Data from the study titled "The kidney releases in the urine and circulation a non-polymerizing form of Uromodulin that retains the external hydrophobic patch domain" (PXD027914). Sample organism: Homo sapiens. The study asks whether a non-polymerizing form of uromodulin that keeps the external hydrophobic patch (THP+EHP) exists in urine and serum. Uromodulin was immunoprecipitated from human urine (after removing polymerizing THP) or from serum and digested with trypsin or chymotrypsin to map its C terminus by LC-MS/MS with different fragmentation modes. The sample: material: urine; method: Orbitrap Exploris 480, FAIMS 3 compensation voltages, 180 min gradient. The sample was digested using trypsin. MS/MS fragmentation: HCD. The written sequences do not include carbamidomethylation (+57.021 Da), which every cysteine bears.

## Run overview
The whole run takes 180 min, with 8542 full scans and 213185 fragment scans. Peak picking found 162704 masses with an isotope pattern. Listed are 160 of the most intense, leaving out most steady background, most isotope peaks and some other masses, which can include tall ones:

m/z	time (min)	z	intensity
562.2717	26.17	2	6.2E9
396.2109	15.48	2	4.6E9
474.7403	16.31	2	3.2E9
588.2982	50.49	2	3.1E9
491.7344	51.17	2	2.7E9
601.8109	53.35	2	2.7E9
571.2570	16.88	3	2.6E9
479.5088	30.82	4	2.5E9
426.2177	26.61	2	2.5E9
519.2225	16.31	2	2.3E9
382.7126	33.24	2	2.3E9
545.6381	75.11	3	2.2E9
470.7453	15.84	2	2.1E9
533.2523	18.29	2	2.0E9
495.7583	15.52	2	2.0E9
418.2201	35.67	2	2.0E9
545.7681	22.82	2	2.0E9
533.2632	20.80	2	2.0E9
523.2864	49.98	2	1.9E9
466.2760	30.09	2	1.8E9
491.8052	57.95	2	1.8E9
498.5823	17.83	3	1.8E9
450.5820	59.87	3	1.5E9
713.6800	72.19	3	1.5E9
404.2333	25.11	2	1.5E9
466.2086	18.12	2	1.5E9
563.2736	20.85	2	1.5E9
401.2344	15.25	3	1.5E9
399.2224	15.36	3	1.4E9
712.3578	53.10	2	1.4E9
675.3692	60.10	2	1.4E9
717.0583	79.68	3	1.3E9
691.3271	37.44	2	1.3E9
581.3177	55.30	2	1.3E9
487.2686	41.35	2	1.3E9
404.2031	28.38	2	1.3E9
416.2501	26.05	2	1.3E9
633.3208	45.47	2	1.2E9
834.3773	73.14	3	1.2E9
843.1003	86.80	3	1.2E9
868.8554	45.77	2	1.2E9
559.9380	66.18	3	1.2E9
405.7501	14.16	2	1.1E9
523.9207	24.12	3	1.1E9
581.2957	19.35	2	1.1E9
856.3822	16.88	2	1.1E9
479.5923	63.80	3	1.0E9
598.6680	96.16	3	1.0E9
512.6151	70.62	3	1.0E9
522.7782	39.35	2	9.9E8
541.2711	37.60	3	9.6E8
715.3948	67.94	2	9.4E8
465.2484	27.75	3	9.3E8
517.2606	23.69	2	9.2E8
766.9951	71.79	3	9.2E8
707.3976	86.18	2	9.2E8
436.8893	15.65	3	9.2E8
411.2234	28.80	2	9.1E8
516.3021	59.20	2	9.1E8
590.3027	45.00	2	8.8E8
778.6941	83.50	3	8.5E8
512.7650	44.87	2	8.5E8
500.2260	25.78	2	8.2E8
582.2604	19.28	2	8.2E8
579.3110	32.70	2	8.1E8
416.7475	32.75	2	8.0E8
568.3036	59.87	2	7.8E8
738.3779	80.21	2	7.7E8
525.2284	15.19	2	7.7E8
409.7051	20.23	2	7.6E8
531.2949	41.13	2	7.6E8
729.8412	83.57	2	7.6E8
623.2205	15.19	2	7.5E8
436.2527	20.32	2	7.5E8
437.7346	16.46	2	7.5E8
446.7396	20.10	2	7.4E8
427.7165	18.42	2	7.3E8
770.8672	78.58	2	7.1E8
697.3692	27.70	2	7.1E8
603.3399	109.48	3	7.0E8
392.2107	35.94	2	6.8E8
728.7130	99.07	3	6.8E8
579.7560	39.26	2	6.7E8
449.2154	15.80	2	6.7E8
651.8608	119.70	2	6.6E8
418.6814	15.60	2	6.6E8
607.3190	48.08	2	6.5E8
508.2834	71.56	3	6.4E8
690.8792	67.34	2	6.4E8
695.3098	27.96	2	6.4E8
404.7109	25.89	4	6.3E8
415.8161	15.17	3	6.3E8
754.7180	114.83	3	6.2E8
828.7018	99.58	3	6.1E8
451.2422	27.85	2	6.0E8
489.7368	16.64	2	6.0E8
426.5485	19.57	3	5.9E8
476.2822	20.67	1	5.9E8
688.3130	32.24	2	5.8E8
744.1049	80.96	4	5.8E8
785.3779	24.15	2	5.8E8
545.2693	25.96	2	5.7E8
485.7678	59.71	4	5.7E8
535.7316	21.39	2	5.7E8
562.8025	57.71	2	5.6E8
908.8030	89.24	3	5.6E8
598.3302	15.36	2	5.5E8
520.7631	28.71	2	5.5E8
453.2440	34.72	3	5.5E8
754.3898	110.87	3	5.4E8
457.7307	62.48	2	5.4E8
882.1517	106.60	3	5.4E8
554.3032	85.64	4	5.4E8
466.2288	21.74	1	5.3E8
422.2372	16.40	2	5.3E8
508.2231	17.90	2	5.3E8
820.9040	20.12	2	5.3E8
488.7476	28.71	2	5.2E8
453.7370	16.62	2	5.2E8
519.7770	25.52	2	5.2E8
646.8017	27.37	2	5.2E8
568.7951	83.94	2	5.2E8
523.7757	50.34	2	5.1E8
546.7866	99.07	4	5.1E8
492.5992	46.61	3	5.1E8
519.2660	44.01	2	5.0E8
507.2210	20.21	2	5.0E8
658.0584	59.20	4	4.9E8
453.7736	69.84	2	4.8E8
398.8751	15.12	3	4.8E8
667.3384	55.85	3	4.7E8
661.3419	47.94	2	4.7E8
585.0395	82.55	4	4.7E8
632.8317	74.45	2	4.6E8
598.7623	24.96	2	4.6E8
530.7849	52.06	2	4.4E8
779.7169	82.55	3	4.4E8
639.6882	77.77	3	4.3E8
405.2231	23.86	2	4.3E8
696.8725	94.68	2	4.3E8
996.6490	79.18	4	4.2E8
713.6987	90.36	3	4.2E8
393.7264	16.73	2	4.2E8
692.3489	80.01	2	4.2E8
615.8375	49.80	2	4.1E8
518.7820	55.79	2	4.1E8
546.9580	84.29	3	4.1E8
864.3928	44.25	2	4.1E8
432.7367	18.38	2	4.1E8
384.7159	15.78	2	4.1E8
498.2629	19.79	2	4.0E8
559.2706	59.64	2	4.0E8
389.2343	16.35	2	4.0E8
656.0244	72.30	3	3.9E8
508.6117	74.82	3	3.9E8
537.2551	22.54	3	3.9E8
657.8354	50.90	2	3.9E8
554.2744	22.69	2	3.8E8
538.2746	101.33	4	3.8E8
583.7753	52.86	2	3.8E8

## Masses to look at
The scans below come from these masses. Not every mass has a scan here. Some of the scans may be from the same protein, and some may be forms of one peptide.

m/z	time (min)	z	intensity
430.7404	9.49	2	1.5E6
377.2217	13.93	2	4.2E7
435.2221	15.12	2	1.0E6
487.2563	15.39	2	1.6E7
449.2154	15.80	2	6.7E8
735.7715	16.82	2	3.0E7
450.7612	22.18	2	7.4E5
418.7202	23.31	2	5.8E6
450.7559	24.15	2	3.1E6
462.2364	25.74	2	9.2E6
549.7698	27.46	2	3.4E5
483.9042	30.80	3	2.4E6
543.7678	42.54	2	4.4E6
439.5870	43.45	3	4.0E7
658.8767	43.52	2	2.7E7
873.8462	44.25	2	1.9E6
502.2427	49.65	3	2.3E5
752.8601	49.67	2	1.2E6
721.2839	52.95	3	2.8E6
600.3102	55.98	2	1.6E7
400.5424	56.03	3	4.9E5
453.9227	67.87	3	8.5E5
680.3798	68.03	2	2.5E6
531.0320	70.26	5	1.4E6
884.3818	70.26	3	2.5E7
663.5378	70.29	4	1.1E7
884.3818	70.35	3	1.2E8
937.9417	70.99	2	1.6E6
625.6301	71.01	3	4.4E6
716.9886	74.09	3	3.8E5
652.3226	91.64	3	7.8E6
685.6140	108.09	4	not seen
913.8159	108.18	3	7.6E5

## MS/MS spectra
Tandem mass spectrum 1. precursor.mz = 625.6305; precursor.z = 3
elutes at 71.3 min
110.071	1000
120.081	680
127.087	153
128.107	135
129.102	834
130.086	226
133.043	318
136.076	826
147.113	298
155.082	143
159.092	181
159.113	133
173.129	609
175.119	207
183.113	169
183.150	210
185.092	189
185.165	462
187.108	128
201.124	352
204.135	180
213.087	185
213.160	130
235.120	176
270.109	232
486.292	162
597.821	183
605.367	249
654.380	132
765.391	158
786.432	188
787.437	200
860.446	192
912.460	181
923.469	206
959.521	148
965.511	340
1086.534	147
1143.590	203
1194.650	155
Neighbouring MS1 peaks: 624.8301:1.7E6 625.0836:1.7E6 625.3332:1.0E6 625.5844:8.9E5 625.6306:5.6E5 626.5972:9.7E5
What each peak is: 147.113 [y1], 605.367 [y5], 765.391 [y6], 923.469 [y8], 1086.534 [y9], 187.108 [b2], 129.102 [y1-H2O], 130.086 [y1-NH3], 159.113 [a2], 120.081 [Imm-F], 133.043 [Imm-C(cam)], 136.076 [Imm-Y]
Match: VSSGGQCLYSACPIFTK
Estimated confidence: 90%
Other contenders: -
Source protein: Beta-defensin 1 (DEFB1, P60022)

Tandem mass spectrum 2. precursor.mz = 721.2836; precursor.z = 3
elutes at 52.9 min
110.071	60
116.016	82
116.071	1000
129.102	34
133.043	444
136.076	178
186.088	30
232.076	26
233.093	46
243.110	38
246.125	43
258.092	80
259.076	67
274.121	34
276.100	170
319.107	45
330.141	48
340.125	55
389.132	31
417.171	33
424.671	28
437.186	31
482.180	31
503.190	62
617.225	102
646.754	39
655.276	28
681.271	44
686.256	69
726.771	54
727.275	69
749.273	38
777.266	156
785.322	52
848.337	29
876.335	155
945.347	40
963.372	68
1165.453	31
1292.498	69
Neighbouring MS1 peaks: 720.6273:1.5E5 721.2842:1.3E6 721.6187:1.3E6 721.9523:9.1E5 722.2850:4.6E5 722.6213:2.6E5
What each peak is: 116.071 [y1], 276.100 [y2], 340.125 [b3], 503.190 [b4], 617.225 [b5], 777.266 [b6], 389.132 [b6(2+)], 876.335 [b7], 963.372 [b8], 482.180 [b8(2+)], 1292.498 [b12], 646.754 [b12(2+)], 726.771 [b13(2+)], 258.092 [y2-H2O], 945.347 [b8-H2O], 749.273 [a6], 848.337 [a7], 186.088 [internal GQ], 232.076 [internal AC], 243.110 [internal GGQ], 246.125 [internal CL-CO], 274.121 [internal CL], 319.107 [internal SAC], 330.141 [internal SGGQ], 437.186 [internal CLY], 110.071 [Imm-H], 133.043 [Imm-C(cam)], 136.076 [Imm-Y], 727.275 [b13(2+)+i]
Match: SDHYNCVSSGGQCLYSACP
Estimated confidence: 99%
Other contenders: -
Source protein: Beta-defensin 1 (DEFB1, P60022)

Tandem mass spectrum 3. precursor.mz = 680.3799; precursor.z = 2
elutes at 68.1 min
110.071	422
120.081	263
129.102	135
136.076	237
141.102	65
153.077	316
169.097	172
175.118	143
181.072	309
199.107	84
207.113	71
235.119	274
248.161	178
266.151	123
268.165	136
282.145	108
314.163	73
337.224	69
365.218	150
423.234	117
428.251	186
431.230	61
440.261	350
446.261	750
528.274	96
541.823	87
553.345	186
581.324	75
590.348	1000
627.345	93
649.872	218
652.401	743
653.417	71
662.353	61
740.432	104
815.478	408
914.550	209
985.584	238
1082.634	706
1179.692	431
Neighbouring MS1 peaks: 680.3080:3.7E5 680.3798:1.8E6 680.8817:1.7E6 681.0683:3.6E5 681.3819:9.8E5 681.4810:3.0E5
What each peak is: 175.118 [y1], 440.261 [y4], 553.345 [y5], 815.478 [y7], 914.550 [y8], 985.584 [y9], 1082.634 [y10], 541.823 [y10(2+)], 1179.692 [y11], 590.348 [y11(2+)], 181.072 [b1], 423.234 [y4-NH3], 153.077 [a1], 141.102 [internal PA-CO], 169.097 [internal PA], 266.151 [internal PPA], 268.165 [internal PAV], 365.218 [internal PPAV], 431.230 [internal PAVY], 110.071 [Imm-H], 136.076 [Imm-Y]
Match: [+43.0058]-HPPAVYVLPPAR
Estimated confidence: 90%
Other contenders: -

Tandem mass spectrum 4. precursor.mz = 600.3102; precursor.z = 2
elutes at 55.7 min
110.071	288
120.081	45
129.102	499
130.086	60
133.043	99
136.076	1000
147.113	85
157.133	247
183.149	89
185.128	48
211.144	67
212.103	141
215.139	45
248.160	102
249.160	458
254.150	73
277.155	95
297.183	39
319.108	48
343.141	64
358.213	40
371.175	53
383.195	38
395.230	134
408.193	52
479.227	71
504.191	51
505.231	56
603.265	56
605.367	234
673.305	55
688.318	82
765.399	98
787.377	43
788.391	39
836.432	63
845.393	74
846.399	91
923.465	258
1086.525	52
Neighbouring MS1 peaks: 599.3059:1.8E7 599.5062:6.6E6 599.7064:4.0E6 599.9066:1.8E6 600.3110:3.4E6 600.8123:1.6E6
Compared with scan 1, the neutral mass is about 675.26 Da lighter. Shared peaks include that scan's y1, y5, y6, y8 and y9.
What each peak is: 147.113 [y1], 248.160 [y2], 395.230 [y3], 605.367 [y5], 765.399 [y6], 383.195 [y6(2+)], 836.432 [y7], 923.465 [y8], 1086.525 [y9], 277.155 [b2], 129.102 [y1-H2O], 130.086 [y1-NH3], 787.377 [b7-H2O], 249.160 [a2], 183.149 [internal PI-CO], 211.144 [internal PI], 319.108 [internal SAC], 358.213 [internal PIF], 371.175 [internal CPI], 120.081 [Imm-F], 133.043 [Imm-C(cam)], 136.076 [Imm-Y]
Match: LYSACPIFTK
Estimated confidence: 99%
Other contenders: -
Source protein: Beta-defensin 1 (DEFB1, P60022)

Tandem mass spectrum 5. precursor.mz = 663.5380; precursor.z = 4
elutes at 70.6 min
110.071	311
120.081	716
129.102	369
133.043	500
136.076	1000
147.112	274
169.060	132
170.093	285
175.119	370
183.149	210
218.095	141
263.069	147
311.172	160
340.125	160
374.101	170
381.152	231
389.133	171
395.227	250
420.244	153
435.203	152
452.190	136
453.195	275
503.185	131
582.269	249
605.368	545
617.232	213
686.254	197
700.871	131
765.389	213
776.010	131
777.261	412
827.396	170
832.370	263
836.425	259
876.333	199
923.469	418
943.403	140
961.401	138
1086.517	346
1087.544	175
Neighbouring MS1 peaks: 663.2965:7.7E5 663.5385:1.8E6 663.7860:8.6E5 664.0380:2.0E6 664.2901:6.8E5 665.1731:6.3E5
Against scan 2, this peptide measures about 489.29 Da heavier. Recurring here: scan 2's b3, b4, b5, b6, b6(2+) and b7. Moved by the same mass: scan 2's y1 to 605.368 (y5 here), y2 to 765.389 (y6 here).
What each peak is: 147.112 [y1], 395.227 [y3], 605.368 [y5], 765.389 [y6], 836.425 [y7], 923.469 [y8], 1086.517 [y9], 340.125 [b3], 503.185 [b4], 617.232 [b5], 777.261 [b6], 389.133 [b6(2+)], 876.333 [b7], 129.102 [y1-H2O], 110.071 [Imm-H], 120.081 [Imm-F], 133.043 [Imm-C(cam)], 136.076 [Imm-Y]
Match: SDHYNCVSSGGQCLYSACPIFTK
Estimated confidence: 99%
Other contenders: -
Source protein: Beta-defensin 1 (DEFB1, P60022)

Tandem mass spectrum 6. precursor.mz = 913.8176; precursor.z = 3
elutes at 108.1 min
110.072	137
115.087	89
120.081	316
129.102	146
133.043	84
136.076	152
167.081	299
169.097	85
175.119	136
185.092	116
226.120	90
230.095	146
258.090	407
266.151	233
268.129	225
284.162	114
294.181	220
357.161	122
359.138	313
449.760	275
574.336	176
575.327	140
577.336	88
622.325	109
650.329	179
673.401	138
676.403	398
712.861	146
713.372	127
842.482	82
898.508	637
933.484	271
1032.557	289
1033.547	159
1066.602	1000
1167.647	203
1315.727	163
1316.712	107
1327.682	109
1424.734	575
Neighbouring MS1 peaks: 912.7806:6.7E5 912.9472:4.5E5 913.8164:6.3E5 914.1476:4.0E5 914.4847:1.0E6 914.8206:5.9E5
What each peak is: 175.119 [y1], 574.336 [y5], 673.401 [y6], 898.508 [y8], 449.760 [y8(2+)], 1066.602 [y10], 1167.647 [y11], 1327.682 [y12], 1424.734 [y13], 284.162 [b3], 577.336 [b6], 676.403 [b7], 933.484 [b9], 1032.557 [b10], 575.327 [y11-H2O(2+)], 266.151 [b3-H2O], 167.081 [internal PS-H2O], 169.097 [internal PA], 185.092 [internal PS], 226.120 [internal PQ], 230.095 [internal PC-CO], 258.090 [internal PC], 294.181 [internal VPP], 357.161 [internal VPC], 359.138 [internal PCT], 133.043 [Imm-C(cam)]
Match: VPSVPPVPCVPSVPCTPAPQVGTQIR
Estimated confidence: 99%
Other contenders: -
Source protein: Keratin, type I cuticular Ha6 (KRT36, O76013) (or a close relative), a common contaminant

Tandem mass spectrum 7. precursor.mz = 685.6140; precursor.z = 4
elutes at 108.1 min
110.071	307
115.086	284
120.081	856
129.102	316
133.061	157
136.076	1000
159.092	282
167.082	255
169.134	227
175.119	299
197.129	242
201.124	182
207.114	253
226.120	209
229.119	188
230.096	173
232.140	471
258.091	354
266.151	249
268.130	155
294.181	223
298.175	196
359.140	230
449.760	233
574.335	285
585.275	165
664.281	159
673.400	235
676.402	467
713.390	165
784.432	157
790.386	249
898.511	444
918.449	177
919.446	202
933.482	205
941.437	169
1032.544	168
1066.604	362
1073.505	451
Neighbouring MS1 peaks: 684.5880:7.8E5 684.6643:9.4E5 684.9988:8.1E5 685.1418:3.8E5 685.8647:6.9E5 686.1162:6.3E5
The same neutral mass as scan 6, in a different charge state and at about the same time. The peaks in common include scan 6's b9, b10, y1, y5, y6, y8, y8(2+) and y10.
What each peak is: 175.119 [y1], 574.335 [y5], 673.400 [y6], 898.511 [y8], 449.760 [y8(2+)], 1066.604 [y10], 197.129 [b2], 676.402 [b7], 933.482 [b9], 1032.544 [b10], 784.432 [y7-NH3], 266.151 [b3-H2O], 169.134 [a2], 294.181 [internal VPP], 359.140 [internal PCT]
Match: VPSVPPVPCVPSVPCTPAPQVGTQIR
Estimated confidence: 90%
Other contenders: -
Source protein: Keratin, type I cuticular Ha6 (KRT36, O76013) (or a close relative), a common contaminant

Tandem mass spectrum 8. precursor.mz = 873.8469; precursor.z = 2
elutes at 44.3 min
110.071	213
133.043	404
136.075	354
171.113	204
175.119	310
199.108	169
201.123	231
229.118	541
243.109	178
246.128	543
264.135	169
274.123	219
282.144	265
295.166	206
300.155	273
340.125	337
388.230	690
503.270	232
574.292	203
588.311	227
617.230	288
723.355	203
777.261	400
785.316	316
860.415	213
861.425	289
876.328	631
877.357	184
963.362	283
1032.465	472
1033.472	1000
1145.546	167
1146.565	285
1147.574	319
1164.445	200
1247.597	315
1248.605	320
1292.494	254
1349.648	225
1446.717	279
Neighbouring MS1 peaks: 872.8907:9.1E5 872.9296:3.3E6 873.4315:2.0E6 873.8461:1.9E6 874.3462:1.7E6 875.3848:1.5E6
Against scan 2, this peptide measures about 415.15 Da lighter. The peaks in common include that scan's b3, b5, b6, b7, b8 and b12.
What each peak is: 295.166 [y2], 340.125 [b3], 617.230 [b5], 777.261 [b6], 876.328 [b7], 963.362 [b8], 1164.445 [b11], 1292.494 [b12], 243.109 [internal GGQ], 110.071 [Imm-H], 133.043 [Imm-C(cam)], 136.075 [Imm-Y]
Match: SDHYNCVSSGGQCLY
Estimated confidence: 99%
Other contenders: -
Source protein: Beta-defensin 1 (DEFB1, P60022)

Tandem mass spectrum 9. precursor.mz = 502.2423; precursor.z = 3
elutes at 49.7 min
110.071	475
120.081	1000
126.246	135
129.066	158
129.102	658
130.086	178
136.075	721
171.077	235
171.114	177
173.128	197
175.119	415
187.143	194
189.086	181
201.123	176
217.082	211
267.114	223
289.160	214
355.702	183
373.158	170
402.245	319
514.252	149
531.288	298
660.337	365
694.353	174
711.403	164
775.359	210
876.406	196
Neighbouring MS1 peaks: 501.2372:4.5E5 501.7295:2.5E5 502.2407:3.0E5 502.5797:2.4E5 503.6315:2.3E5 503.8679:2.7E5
What each peak is: 175.119 [y1], 289.160 [y2], 402.245 [y3], 531.288 [y4], 660.337 [y5], 775.359 [y6], 876.406 [y7], 217.082 [b2], 189.086 [a2]
Match: TDPTTLTDEEINR
Estimated confidence: 99%
Other contenders: -
Source protein: C-1-tetrahydrofolate synthase, cytoplasmic (MTHFD1, P11586)

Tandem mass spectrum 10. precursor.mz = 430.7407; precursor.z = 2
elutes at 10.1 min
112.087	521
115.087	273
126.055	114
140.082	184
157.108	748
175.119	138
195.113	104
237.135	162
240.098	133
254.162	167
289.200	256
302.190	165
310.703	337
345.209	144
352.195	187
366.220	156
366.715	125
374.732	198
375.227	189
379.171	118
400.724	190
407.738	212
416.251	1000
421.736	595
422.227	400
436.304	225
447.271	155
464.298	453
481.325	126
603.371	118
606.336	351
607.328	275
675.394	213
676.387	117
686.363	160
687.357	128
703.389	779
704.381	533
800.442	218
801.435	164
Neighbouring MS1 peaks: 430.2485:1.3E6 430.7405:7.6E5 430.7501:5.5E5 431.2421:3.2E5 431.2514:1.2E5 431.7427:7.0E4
What each peak is: 175.119 [y1], 607.328 [y5], 704.381 [y6], 254.162 [b2], 686.363 [b6], 157.108 [y1-H2O], 687.357 [y6-NH3], 237.135 [b2-NH3], 421.736 [precursor-H2O(2+)], 422.227 [precursor-NH3(2+)], 112.087 [Imm-R-NH3]
Match: RPPYTAR
Estimated confidence: 85%
Other contenders: -
Source protein: E3 ubiquitin-protein ligase pellino homolog 3 (PELI3, Q8N2H9)

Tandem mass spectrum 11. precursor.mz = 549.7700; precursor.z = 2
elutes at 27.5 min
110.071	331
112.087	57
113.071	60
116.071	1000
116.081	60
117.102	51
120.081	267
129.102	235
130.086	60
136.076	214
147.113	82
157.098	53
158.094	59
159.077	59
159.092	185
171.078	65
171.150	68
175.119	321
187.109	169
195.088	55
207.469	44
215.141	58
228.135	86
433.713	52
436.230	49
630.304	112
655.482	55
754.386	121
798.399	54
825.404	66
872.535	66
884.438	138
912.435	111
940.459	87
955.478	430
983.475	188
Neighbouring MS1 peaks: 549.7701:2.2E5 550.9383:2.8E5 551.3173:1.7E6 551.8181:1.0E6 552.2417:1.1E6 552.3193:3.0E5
What each peak is: 116.071 [y1], 187.109 [y2], 754.386 [y8], 940.459 [y9], 159.077 [b2], 630.304 [b5], 912.435 [b9], 983.475 [b10], 884.438 [a9], 955.478 [a10], 112.087 [Imm-R-NH3], 159.092 [Imm-W]
Match: GTWERPGGAAP
Estimated confidence: 99%
Other contenders: -
Source protein: Methanethiol oxidase (SELENBP1, Q13228)

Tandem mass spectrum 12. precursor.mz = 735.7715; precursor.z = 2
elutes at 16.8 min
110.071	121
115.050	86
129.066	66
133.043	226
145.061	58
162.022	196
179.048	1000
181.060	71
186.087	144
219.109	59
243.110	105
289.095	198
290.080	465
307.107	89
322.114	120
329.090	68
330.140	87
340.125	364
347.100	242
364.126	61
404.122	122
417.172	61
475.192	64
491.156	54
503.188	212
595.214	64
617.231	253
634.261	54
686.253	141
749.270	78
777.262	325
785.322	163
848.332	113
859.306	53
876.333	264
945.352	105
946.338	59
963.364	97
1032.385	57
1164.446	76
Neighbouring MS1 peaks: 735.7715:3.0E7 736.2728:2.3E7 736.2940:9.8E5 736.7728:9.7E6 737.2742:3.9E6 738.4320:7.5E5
Against scan 8, the neutral mass is about 276.15 Da lighter. Shared peaks include that scan's b3, b5, b6, b7, b8 and b11.
What each peak is: 179.048 [y1], 307.107 [y2], 364.126 [y3], 595.214 [y6], 340.125 [b3], 503.188 [b4], 617.231 [b5], 777.262 [b6], 876.333 [b7], 963.364 [b8], 1164.446 [b11], 289.095 [y2-H2O], 290.080 [y2-NH3], 347.100 [y3-NH3], 404.122 [y4-NH3], 491.156 [y5-NH3], 322.114 [b3-H2O], 859.306 [b7-NH3], 945.352 [b8-H2O], 946.338 [b8-NH3], 1032.385 [b9-H2O], 475.192 [a4], 749.270 [a6], 848.332 [a7], 115.050 [internal GG], 145.061 [internal SG], 186.087 [internal GQ], 243.110 [internal GGQ], 330.140 [internal SGGQ], 110.071 [Imm-H], 133.043 [Imm-C(cam)]
Match: SDHYNCVSSGGQC
Estimated confidence: 99%
Other contenders: -
Source protein: Beta-defensin 1 (DEFB1, P60022)

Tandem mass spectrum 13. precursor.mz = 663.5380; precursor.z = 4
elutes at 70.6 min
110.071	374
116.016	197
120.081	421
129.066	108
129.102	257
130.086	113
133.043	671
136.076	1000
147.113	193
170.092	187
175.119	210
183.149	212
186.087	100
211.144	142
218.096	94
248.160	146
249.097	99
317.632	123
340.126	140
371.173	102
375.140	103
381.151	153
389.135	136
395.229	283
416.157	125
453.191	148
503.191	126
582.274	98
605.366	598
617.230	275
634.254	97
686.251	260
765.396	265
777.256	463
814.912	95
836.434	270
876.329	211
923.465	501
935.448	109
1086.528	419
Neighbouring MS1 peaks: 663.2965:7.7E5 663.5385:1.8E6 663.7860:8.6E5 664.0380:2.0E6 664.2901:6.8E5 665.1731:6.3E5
Same precursor as scan 5 and at about the same time. The peaks in common include scan 5's b7, y1, y3, y5, y6, y7, y8 and y9.
What each peak is: 147.113 [y1], 248.160 [y2], 395.229 [y3], 605.366 [y5], 765.396 [y6], 836.434 [y7], 923.465 [y8], 1086.528 [y9], 340.126 [b3], 503.191 [b4], 617.230 [b5], 777.256 [b6], 389.135 [b6(2+)], 876.329 [b7], 129.102 [y1-H2O], 130.086 [y1-NH3], 183.149 [internal PI-CO], 186.087 [internal GQ], 211.144 [internal PI], 371.173 [internal CPI], 416.157 [internal DHY], 110.071 [Imm-H], 120.081 [Imm-F], 133.043 [Imm-C(cam)], 136.076 [Imm-Y]
Match: SDHYNCVSSGGQCLYSACPIFTK
Estimated confidence: 99%
Other contenders: -
Source protein: Beta-defensin 1 (DEFB1, P60022)

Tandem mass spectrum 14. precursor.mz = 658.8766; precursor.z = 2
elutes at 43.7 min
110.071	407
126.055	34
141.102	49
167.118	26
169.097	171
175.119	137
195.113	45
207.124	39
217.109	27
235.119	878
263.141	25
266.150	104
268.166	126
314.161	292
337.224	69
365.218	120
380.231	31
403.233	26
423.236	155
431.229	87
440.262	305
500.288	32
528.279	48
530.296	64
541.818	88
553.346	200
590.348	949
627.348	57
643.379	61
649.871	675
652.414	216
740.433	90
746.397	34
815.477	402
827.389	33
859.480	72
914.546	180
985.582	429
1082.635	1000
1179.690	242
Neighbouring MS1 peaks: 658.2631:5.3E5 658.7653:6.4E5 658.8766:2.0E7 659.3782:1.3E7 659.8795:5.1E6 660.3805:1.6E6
Compared with scan 3, the neutral mass is about 43.01 Da lighter. Shared peaks include that scan's y5, y7, y8, y9, y10, y10(2+), y11 and y11(2+).
What each peak is: 175.119 [y1], 440.262 [y4], 553.346 [y5], 652.414 [y6], 815.477 [y7], 914.546 [y8], 985.582 [y9], 1082.635 [y10], 541.818 [y10(2+)], 1179.690 [y11], 590.348 [y11(2+)], 235.119 [b2], 423.236 [y4-NH3], 217.109 [b2-H2O], 314.161 [b3-H2O], 746.397 [b7-H2O], 859.480 [b8-H2O], 207.124 [a2], 649.871 [precursor-H2O(2+)], 141.102 [internal PA-CO], 167.118 [internal PP-CO], 169.097 [internal PA], 195.113 [internal PP], 263.141 [internal VY], 266.150 [internal PPA], 268.166 [internal PAV], 365.218 [internal PPAV], 431.229 [internal PAVY], 528.279 [internal PPAVY], 530.296 [internal PAVYV], 627.348 [internal PPAVYV], 643.379 [internal PAVYVL], 110.071 [Imm-H]
Match: HPPAVYVLPPAR
Estimated confidence: 99%
Other contenders: -

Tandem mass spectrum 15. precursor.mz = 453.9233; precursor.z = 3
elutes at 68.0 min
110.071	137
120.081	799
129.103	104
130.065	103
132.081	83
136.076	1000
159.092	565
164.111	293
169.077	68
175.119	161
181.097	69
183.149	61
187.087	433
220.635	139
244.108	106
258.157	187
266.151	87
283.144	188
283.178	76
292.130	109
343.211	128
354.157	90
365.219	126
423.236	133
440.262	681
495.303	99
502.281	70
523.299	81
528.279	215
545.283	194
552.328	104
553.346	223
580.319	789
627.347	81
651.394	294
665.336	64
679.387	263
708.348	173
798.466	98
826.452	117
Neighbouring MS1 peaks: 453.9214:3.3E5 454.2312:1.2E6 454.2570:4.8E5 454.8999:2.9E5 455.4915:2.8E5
The same neutral mass as scan 3, at another charge and at about the same time. The peaks in common include scan 3's y1, y4 and y5.
What each peak is: 175.119 [y1], 343.211 [y3], 440.262 [y4], 220.635 [y4(2+)], 553.346 [y5], 545.283 [b5], 708.348 [b6], 423.236 [y4-NH3], 266.151 [internal PPA], 365.219 [internal PPAV], 528.279 [internal PPAVY], 627.347 [internal PPAVYV], 110.071 [Imm-H], 136.076 [Imm-Y]
Match: [+43.0058]-HPPAVYVLPPAR
Estimated confidence: 70%
Other contenders: -

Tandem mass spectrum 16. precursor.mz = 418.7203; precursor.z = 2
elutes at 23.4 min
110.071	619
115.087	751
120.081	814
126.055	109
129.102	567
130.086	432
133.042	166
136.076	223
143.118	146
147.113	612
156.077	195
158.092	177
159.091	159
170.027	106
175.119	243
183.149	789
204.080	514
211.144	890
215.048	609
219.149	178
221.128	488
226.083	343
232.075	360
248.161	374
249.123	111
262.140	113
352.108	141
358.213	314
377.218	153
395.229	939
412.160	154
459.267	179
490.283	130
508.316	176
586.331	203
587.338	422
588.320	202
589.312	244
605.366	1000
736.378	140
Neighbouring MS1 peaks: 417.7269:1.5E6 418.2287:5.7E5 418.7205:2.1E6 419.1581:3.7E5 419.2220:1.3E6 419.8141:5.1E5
Against scan 4, this peptide measures about 363.18 Da lighter. The peaks in common include that scan's y1, y2, y3 and y5.
What each peak is: 147.113 [y1], 248.161 [y2], 395.229 [y3], 508.316 [y4], 605.366 [y5], 232.075 [b2], 129.102 [y1-H2O], 130.086 [y1-NH3], 377.218 [y3-H2O], 204.080 [a2], 358.213 [internal PIF], 120.081 [Imm-F], 133.042 [Imm-C(cam)]
Match: ACPIFTK
Estimated confidence: 99%
Other contenders: -
Source protein: Beta-defensin 1 (DEFB1, P60022)

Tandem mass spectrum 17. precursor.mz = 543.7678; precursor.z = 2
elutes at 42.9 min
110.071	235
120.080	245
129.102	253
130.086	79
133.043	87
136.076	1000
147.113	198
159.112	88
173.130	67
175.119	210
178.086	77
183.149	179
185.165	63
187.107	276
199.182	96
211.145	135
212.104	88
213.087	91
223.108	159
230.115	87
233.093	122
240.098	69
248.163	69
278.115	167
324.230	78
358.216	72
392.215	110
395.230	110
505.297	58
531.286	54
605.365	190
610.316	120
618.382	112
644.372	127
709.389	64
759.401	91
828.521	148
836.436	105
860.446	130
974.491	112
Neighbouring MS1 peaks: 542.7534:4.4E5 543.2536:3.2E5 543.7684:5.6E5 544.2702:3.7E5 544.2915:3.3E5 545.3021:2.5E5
Compared with scan 4, the neutral mass is about 113.08 Da lighter. The peaks in common include that scan's y1, y2, y3, y5 and y7.
What each peak is: 147.113 [y1], 248.163 [y2], 395.230 [y3], 605.365 [y5], 836.436 [y7], 129.102 [y1-H2O], 130.086 [y1-NH3], 233.093 [b2-H2O], 223.108 [a2], 358.216 [internal PIF], 120.080 [Imm-F], 133.043 [Imm-C(cam)], 136.076 [Imm-Y]
Match: YSACPIFTK
Estimated confidence: 99%
Other contenders: -
Source protein: Beta-defensin 1 (DEFB1, P60022)

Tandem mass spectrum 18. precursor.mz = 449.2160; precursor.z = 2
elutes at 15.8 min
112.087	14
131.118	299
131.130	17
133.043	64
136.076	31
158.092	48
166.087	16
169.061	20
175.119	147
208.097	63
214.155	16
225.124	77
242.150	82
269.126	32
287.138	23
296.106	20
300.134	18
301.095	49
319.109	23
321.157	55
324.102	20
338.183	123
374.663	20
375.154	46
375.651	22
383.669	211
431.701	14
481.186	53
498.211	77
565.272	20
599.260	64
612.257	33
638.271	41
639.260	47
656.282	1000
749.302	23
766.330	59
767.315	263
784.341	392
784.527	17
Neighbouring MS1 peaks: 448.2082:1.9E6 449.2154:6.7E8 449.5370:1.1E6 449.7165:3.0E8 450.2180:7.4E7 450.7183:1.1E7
What each peak is: 175.119 [y1], 338.183 [y2], 498.211 [y3], 599.260 [y4], 300.134 [y4(2+)], 656.282 [y5], 784.341 [y6], 242.150 [b2], 158.092 [y1-NH3], 321.157 [y2-NH3], 481.186 [y3-NH3], 638.271 [y5-H2O], 639.260 [y5-NH3], 766.330 [y6-H2O], 767.315 [y6-NH3], 383.669 [y6-H2O(2+)], 225.124 [b2-NH3], 214.155 [a2], 296.106 [internal CY-CO], 301.095 [internal GTC-H2O], 319.109 [internal GTC], 324.102 [internal CY], 112.087 [Imm-R-NH3], 133.043 [Imm-C(cam)], 136.076 [Imm-Y]
Match: IQGTCYR
Estimated confidence: 99%
Other contenders: -
Source protein: Beta-defensin 1 (DEFB1, P60022)

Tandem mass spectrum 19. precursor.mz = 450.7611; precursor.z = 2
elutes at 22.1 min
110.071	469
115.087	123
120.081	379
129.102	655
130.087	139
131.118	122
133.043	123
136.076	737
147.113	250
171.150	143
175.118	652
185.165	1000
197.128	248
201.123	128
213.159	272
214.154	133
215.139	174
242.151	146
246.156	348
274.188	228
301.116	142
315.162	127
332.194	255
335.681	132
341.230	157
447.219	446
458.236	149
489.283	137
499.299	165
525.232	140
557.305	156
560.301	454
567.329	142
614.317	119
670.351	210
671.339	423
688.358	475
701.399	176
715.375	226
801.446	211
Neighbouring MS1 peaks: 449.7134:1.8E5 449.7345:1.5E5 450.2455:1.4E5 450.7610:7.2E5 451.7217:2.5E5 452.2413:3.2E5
What each peak is: 147.113 [y1], 332.194 [y3], 447.219 [y4], 560.301 [y5], 688.358 [y6], 801.446 [y7], 213.159 [b2], 129.102 [y1-H2O], 130.087 [y1-NH3], 201.123 [y2-NH3], 315.162 [y3-NH3], 670.351 [y6-H2O], 671.339 [y6-NH3], 335.681 [y6-H2O(2+)], 185.165 [a2], 214.154 [internal LQ-CO], 242.151 [internal LQ], 301.116 [internal DNA]
Match: VLQIDNAK
Estimated confidence: 99%
Other contenders: -
Source protein: Keratin, type I cuticular Ha6 (KRT36, O76013) (or a close relative), a common contaminant

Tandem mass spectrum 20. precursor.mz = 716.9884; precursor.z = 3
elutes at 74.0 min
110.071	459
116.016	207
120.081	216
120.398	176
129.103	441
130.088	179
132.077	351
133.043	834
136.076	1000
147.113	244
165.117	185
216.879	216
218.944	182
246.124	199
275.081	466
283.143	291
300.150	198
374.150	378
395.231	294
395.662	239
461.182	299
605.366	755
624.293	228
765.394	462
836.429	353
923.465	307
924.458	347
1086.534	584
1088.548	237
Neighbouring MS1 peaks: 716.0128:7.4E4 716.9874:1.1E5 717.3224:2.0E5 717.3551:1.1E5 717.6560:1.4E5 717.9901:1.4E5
Relative to scan 1, the neutral mass is about 274.07 Da heavier. Shared peaks include scan 1's y1, y5, y6, y8 and y9. Moved by the same mass: that scan's b2 to 461.182 (b4 here).
What each peak is: 147.113 [y1], 395.231 [y3], 605.366 [y5], 765.394 [y6], 836.429 [y7], 923.465 [y8], 1086.534 [y9], 275.081 [b2], 374.150 [b3], 461.182 [b4], 129.103 [y1-H2O], 130.088 [y1-NH3], 120.081 [Imm-F], 133.043 [Imm-C(cam)], 136.076 [Imm-Y]
Match: NCVSSGGQCLYSACPIFTK
Estimated confidence: 99%
Other contenders: -
Source protein: Beta-defensin 1 (DEFB1, P60022)

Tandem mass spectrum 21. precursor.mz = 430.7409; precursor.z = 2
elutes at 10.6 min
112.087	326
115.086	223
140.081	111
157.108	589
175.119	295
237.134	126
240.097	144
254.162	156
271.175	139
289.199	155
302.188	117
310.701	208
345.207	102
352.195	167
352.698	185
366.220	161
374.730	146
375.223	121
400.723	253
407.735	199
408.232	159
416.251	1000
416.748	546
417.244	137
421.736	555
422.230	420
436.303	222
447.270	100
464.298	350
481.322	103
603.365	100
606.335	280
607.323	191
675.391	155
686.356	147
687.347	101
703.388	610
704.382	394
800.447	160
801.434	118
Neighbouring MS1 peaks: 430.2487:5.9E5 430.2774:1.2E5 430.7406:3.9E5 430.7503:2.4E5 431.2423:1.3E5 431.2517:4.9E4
What each peak is: 175.119 [y1], 607.323 [y5], 704.382 [y6], 254.162 [b2], 686.356 [b6], 157.108 [y1-H2O], 687.347 [y6-NH3], 237.134 [b2-NH3], 421.736 [precursor-H2O(2+)], 422.230 [precursor-NH3(2+)], 112.087 [Imm-R-NH3]
Match: RPPYTAR
Estimated confidence: 40%
Other contenders: -
Source protein: E3 ubiquitin-protein ligase pellino homolog 3 (PELI3, Q8N2H9), if the peptide is right

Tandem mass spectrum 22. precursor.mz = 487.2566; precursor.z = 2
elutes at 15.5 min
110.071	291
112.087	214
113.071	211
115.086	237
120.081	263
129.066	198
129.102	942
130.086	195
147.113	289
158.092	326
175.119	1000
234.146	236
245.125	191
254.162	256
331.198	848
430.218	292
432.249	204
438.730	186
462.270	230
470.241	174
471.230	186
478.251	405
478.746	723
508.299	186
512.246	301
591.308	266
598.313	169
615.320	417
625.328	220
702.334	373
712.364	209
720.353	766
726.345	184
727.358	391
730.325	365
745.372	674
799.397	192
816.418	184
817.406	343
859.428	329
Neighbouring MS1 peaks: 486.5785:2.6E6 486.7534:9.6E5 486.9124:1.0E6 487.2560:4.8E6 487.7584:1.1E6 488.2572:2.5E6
What each peak is: 175.119 [y1], 462.270 [y4], 591.308 [y5], 720.353 [y6], 438.730 [y7(2+)], 254.162 [b2], 512.246 [b4], 625.328 [b5], 712.364 [b6], 799.397 [b7], 158.092 [y1-NH3], 245.125 [y2-NH3], 702.334 [y6-H2O], 859.428 [y7-NH3], 430.218 [y7-NH3(2+)], 478.251 [precursor-H2O(2+)], 478.746 [precursor-NH3(2+)], 112.087 [Imm-R-NH3]
Match: PREELSSR
Estimated confidence: 99%
Other contenders: -

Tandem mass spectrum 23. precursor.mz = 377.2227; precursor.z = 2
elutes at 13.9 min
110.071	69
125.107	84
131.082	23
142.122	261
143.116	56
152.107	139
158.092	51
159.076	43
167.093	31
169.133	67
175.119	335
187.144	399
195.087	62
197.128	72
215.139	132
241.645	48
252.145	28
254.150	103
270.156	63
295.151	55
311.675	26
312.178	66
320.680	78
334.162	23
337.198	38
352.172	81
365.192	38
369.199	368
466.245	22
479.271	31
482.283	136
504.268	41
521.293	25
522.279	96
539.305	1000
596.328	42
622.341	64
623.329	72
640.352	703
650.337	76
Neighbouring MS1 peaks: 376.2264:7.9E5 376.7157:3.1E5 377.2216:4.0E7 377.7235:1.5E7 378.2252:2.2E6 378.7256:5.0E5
What each peak is: 175.119 [y1], 312.178 [y2], 369.199 [y3], 482.283 [y4], 241.645 [y4(2+)], 539.305 [y5], 270.156 [y5(2+)], 640.352 [y6], 320.680 [y6(2+)], 215.139 [b2], 158.092 [y1-NH3], 295.151 [y2-NH3], 352.172 [y3-NH3], 522.279 [y5-NH3], 622.341 [y6-H2O], 623.329 [y6-NH3], 311.675 [y6-H2O(2+)], 197.128 [b2-H2O], 254.150 [b3-H2O], 187.144 [a2], 131.082 [internal TG-CO], 159.076 [internal TG], 167.093 [internal GH-CO], 195.087 [internal GH], 365.192 [internal GLGH], 110.071 [Imm-H]
Match: LTGLGHR
Estimated confidence: 99%
Other contenders: -
Source protein: Beta-defensin 1 (DEFB1, P60022)

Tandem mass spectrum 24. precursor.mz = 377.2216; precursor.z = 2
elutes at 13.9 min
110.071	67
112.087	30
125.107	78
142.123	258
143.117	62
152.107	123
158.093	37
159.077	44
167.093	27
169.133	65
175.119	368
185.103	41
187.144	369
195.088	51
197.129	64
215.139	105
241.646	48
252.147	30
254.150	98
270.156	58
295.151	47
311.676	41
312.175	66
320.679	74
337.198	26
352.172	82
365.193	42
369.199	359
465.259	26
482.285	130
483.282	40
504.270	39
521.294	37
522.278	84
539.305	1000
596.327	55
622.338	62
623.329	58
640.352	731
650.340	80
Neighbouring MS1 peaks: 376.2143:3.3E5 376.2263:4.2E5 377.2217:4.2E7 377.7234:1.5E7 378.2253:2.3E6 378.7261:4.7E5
The same precursor as scan 23 and at about the same time. The peaks in common include that scan's y2, y3, y4, y4(2+), y5, y5(2+), y6 and y6(2+).
What each peak is: 175.119 [y1], 312.175 [y2], 369.199 [y3], 482.285 [y4], 241.646 [y4(2+)], 539.305 [y5], 270.156 [y5(2+)], 640.352 [y6], 320.679 [y6(2+)], 215.139 [b2], 158.093 [y1-NH3], 295.151 [y2-NH3], 352.172 [y3-NH3], 465.259 [y4-NH3], 522.278 [y5-NH3], 622.338 [y6-H2O], 623.329 [y6-NH3], 311.676 [y6-H2O(2+)], 197.129 [b2-H2O], 254.150 [b3-H2O], 187.144 [a2], 159.077 [internal TG], 167.093 [internal GH-CO], 195.088 [internal GH], 365.193 [internal GLGH], 110.071 [Imm-H], 112.087 [Imm-R-NH3]
Match: LTGLGHR
Estimated confidence: 99%
Other contenders: -
Source protein: Beta-defensin 1 (DEFB1, P60022)

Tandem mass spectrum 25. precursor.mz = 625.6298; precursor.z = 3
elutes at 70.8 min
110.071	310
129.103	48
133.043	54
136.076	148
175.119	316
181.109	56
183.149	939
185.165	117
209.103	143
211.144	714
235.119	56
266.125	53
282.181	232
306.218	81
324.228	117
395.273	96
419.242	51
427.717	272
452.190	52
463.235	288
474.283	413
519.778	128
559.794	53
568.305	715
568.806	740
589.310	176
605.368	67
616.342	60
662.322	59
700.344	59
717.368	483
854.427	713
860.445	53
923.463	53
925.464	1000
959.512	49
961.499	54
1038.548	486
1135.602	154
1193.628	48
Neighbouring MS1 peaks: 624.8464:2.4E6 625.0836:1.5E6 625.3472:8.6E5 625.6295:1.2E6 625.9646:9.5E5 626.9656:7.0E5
What each peak is: 605.368 [y5], 923.463 [y8], 129.103 [y1-H2O], 133.043 [Imm-C(cam)], 136.076 [Imm-Y]
Match: VSSGGQCLYSACPIFTK
Estimated confidence: 60%
Other contenders: -
Source protein: Beta-defensin 1 (DEFB1, P60022), if the peptide is right

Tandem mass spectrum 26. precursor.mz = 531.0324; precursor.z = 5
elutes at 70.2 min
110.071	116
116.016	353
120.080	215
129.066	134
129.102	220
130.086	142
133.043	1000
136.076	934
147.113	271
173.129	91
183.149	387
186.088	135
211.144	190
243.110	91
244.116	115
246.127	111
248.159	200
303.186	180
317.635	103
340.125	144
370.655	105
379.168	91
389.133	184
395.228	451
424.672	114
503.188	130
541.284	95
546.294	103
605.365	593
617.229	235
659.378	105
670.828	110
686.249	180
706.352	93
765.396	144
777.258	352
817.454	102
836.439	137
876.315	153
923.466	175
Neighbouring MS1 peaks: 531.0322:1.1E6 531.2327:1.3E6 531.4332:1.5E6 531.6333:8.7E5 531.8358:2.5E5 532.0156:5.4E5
The same neutral mass as scan 5, in a different charge state and at about the same time. Shared peaks include scan 5's b6, b6(2+), y1, y3, y5, y6, y7 and y8.
What each peak is: 147.113 [y1], 248.159 [y2], 395.228 [y3], 605.365 [y5], 303.186 [y5(2+)], 765.396 [y6], 836.439 [y7], 923.466 [y8], 340.125 [b3], 503.188 [b4], 617.229 [b5], 777.258 [b6], 389.133 [b6(2+)], 129.102 [y1-H2O], 130.086 [y1-NH3], 183.149 [internal PI-CO], 186.088 [internal GQ], 211.144 [internal PI], 243.110 [internal GGQ], 110.071 [Imm-H], 120.080 [Imm-F], 133.043 [Imm-C(cam)], 136.076 [Imm-Y]
Match: SDHYNCVSSGGQCLYSACPIFTK
Estimated confidence: 99%
Other contenders: -
Source protein: Beta-defensin 1 (DEFB1, P60022)

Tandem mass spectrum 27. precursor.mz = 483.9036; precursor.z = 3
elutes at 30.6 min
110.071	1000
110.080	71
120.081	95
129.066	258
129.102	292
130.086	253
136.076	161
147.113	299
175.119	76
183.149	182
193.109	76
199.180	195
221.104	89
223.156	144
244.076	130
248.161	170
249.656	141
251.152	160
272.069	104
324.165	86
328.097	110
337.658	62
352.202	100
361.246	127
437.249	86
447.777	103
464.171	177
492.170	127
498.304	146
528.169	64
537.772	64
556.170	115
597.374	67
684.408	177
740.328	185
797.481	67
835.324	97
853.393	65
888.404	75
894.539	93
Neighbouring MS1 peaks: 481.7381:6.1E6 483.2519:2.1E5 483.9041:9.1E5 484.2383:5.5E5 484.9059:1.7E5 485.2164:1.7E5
What each peak is: 147.113 [y1], 248.161 [y2], 361.246 [y3], 498.304 [y4], 249.656 [y4(2+)], 597.374 [y5], 684.408 [y6], 797.481 [y7], 894.539 [y8], 447.777 [y8(2+)], 272.069 [b2], 556.170 [b4], 129.102 [y1-H2O], 130.086 [y1-NH3], 492.170 [b4-CH4SO], 835.324 [b7-H2O], 888.404 [b8-CH4SO], 244.076 [a2], 528.169 [a4], 223.156 [internal HL-CO], 251.152 [internal HL], 324.165 [internal SVH], 437.249 [internal LSVH], 110.071 [Imm-H]
Match: [-17.0265]-QCM[+15.9949]HPLSVHLTK
Estimated confidence: 99%
Other contenders: -
Source protein: Latent-transforming growth factor beta-binding protein 1 (LTBP1, Q14766)

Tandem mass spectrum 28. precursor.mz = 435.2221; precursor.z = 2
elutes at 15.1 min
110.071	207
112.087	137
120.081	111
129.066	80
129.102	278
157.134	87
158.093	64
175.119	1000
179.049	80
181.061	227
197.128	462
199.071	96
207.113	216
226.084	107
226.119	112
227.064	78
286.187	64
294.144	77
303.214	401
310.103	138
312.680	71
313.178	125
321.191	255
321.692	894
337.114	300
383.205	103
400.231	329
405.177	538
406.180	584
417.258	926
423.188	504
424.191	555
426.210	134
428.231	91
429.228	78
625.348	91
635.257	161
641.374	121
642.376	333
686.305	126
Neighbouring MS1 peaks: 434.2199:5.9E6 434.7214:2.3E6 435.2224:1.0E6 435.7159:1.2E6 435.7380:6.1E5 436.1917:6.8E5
What each peak is: nothing assigned
Match: no peptide assigned

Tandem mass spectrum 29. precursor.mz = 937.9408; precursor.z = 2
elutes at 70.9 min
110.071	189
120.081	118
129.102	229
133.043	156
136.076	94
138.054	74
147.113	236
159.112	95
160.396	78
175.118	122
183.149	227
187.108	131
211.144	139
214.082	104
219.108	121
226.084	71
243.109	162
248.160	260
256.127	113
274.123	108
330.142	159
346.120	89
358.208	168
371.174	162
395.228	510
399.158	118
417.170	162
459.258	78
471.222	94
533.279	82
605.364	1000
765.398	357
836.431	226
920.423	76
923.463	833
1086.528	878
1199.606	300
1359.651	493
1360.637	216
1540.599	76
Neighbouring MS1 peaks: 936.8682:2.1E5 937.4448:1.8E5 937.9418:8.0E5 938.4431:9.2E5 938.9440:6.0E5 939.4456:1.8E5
The same neutral mass as scan 1, at another charge and at about the same time. The peaks in common include scan 1's b2, y1, y5, y6, y8 and y9.
What each peak is: 147.113 [y1], 248.160 [y2], 395.228 [y3], 605.364 [y5], 765.398 [y6], 836.431 [y7], 923.463 [y8], 1086.528 [y9], 1199.606 [y10], 1359.651 [y11], 187.108 [b2], 129.102 [y1-H2O], 256.127 [b3-H2O], 159.112 [a2], 183.149 [internal PI-CO], 211.144 [internal PI], 243.109 [internal GGQ], 274.123 [internal CL], 330.142 [internal SGGQ], 346.120 [internal GQC], 371.174 [internal CPI], 459.258 [internal PIFT], 120.081 [Imm-F], 133.043 [Imm-C(cam)], 136.076 [Imm-Y]
Match: VSSGGQCLYSACPIFTK
Estimated confidence: 99%
Other contenders: -
Source protein: Beta-defensin 1 (DEFB1, P60022)

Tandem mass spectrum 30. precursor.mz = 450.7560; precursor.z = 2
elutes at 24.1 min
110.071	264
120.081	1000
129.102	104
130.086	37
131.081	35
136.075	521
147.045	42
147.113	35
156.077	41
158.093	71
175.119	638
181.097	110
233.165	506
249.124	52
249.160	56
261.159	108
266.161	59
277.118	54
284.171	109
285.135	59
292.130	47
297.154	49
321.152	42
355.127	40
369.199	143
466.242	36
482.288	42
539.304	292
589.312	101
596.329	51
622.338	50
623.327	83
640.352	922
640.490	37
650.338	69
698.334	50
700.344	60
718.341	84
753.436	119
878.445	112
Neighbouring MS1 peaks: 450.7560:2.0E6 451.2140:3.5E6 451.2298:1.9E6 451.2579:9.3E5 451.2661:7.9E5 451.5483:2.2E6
Against scan 23, the neutral mass is about 147.07 Da heavier. Shared peaks include that scan's y1, y3, y4, y5 and y6.
What each peak is: 175.119 [y1], 369.199 [y3], 482.288 [y4], 539.304 [y5], 640.352 [y6], 753.436 [y7], 261.159 [b2], 158.093 [y1-NH3], 622.338 [y6-H2O], 623.327 [y6-NH3], 233.165 [a2], 110.071 [Imm-H], 120.081 [Imm-F]
Match: FLTGLGHR
Estimated confidence: 99%
Other contenders: -
Source protein: Beta-defensin 1 (DEFB1, P60022)

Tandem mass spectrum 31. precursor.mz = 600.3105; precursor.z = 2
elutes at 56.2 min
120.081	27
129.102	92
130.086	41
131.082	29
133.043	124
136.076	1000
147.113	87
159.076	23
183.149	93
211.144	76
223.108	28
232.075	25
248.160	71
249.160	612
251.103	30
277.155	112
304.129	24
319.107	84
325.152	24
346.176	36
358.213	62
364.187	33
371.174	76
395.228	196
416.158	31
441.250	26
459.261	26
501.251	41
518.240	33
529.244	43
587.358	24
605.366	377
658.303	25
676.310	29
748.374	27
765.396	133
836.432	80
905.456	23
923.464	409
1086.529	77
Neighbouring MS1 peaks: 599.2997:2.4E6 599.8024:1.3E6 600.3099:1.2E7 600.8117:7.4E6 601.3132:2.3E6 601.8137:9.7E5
Same precursor as scan 4. Recurring here: that scan's y1, y2, y3, y5, y6, y7, y8 and y9.
What each peak is: 147.113 [y1], 248.160 [y2], 395.228 [y3], 605.366 [y5], 765.396 [y6], 836.432 [y7], 923.464 [y8], 1086.529 [y9], 277.155 [b2], 364.187 [b3], 129.102 [y1-H2O], 130.086 [y1-NH3], 587.358 [y5-H2O], 748.374 [y6-NH3], 905.456 [y8-H2O], 346.176 [b3-H2O], 249.160 [a2], 131.082 [internal SA-CO], 159.076 [internal SA], 183.149 [internal PI-CO], 211.144 [internal PI], 223.108 [internal YS-CO], 232.075 [internal AC], 251.103 [internal YS], 319.107 [internal SAC], 358.213 [internal PIF], 371.174 [internal CPI], 416.158 [internal SACP], 459.261 [internal PIFT], 518.240 [internal CPIF], 120.081 [Imm-F], 133.043 [Imm-C(cam)], 136.076 [Imm-Y]
Match: LYSACPIFTK
Estimated confidence: 99%
Other contenders: -
Source protein: Beta-defensin 1 (DEFB1, P60022)

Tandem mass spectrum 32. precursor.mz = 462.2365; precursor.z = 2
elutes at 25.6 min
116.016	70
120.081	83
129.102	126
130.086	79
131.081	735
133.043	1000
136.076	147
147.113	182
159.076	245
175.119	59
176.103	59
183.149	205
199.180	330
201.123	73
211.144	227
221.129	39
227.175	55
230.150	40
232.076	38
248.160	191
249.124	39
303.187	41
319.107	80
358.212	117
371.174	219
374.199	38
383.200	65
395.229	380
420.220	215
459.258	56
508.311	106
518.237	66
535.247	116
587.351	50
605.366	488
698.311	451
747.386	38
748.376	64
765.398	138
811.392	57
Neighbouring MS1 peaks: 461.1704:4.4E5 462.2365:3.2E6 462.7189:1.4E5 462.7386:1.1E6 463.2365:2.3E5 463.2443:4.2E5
Compared with scan 16, the neutral mass is about 87.03 Da heavier. Shared peaks include that scan's y1, y2, y3, y4 and y5. Shifted by that mass: scan 16's b2 to 319.107 (b3 here).
What each peak is: 147.113 [y1], 248.160 [y2], 395.229 [y3], 508.311 [y4], 605.366 [y5], 303.187 [y5(2+)], 765.398 [y6], 383.200 [y6(2+)], 159.076 [b2], 319.107 [b3], 129.102 [y1-H2O], 130.086 [y1-NH3], 230.150 [y2-H2O], 587.351 [y5-H2O], 747.386 [y6-H2O], 748.376 [y6-NH3], 374.199 [y6-H2O(2+)], 131.081 [a2], 183.149 [internal PI-CO], 211.144 [internal PI], 221.129 [internal FT-CO], 232.076 [internal AC], 249.124 [internal FT], 358.212 [internal PIF], 371.174 [internal CPI], 459.258 [internal PIFT], 120.081 [Imm-F], 133.043 [Imm-C(cam)]
Match: SACPIFTK
Estimated confidence: 99%
Other contenders: -
Source protein: Beta-defensin 1 (DEFB1, P60022)

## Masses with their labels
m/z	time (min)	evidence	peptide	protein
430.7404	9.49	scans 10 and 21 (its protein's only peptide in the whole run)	RPPYTAR	PELI3 (rests on one peptide)
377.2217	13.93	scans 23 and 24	LTGLGHR	DEFB1
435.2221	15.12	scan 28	unknown	-
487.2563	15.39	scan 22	PREELSSR	-
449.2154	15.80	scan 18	IQGTCYR	DEFB1
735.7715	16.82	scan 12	SDHYNCVSSGGQC	DEFB1
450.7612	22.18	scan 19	VLQIDNAK	KRT36 (or a close relative), a contaminant
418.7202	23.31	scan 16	ACPIFTK	DEFB1
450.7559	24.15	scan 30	FLTGLGHR	DEFB1
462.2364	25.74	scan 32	SACPIFTK	DEFB1
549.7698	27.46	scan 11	GTWERPGGAAP	SELENBP1
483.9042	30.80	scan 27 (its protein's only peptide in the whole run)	[-17.0265]-QCM[+15.9949]HPLSVHLTK	LTBP1 (rests on one peptide)
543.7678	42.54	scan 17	YSACPIFTK	DEFB1
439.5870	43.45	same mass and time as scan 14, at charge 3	HPPAVYVLPPAR	-
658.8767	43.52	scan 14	HPPAVYVLPPAR	-
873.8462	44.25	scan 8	SDHYNCVSSGGQCLY	DEFB1
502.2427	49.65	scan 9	TDPTTLTDEEINR	MTHFD1
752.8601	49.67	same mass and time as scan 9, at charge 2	TDPTTLTDEEINR	MTHFD1
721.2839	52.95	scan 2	SDHYNCVSSGGQCLYSACP	DEFB1
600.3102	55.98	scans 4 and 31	LYSACPIFTK	DEFB1
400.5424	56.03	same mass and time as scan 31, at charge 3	LYSACPIFTK	DEFB1
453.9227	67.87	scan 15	[+43.0058]-HPPAVYVLPPAR (uncertain)	-
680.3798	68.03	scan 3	[+43.0058]-HPPAVYVLPPAR	-
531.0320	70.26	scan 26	SDHYNCVSSGGQCLYSACPIFTK	DEFB1
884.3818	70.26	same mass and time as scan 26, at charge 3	SDHYNCVSSGGQCLYSACPIFTK	DEFB1
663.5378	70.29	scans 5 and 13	SDHYNCVSSGGQCLYSACPIFTK	DEFB1
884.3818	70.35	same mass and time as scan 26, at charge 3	SDHYNCVSSGGQCLYSACPIFTK	DEFB1
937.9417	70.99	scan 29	VSSGGQCLYSACPIFTK	DEFB1
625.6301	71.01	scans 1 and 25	VSSGGQCLYSACPIFTK	DEFB1
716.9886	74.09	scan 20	NCVSSGGQCLYSACPIFTK	DEFB1
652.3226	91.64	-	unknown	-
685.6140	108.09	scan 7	VPSVPPVPCVPSVPCTPAPQVGTQIR	KRT36 (or a close relative), a contaminant
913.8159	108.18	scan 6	VPSVPPVPCVPSVPCTPAPQVGTQIR	KRT36 (or a close relative), a contaminant

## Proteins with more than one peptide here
- Scans 1, 2, 4, 5, 8, 12, 13, 16, 17, 18, 20, 23, 24, 26, 29, 30, 31 and 32: 13 peptides of Beta-defensin 1 (DEFB1, P60022). These scans cover residues 24-61 of its 68 residues. Scan 25 may belong here too.
- Scans 6, 7 and 19: 2 peptides of Keratin, type I cuticular Ha6 (KRT36, O76013), a common contaminant. These scans cover residues 165-172 and 419-444 of its 467 residues. 1 of the peptides could also come from a close relative.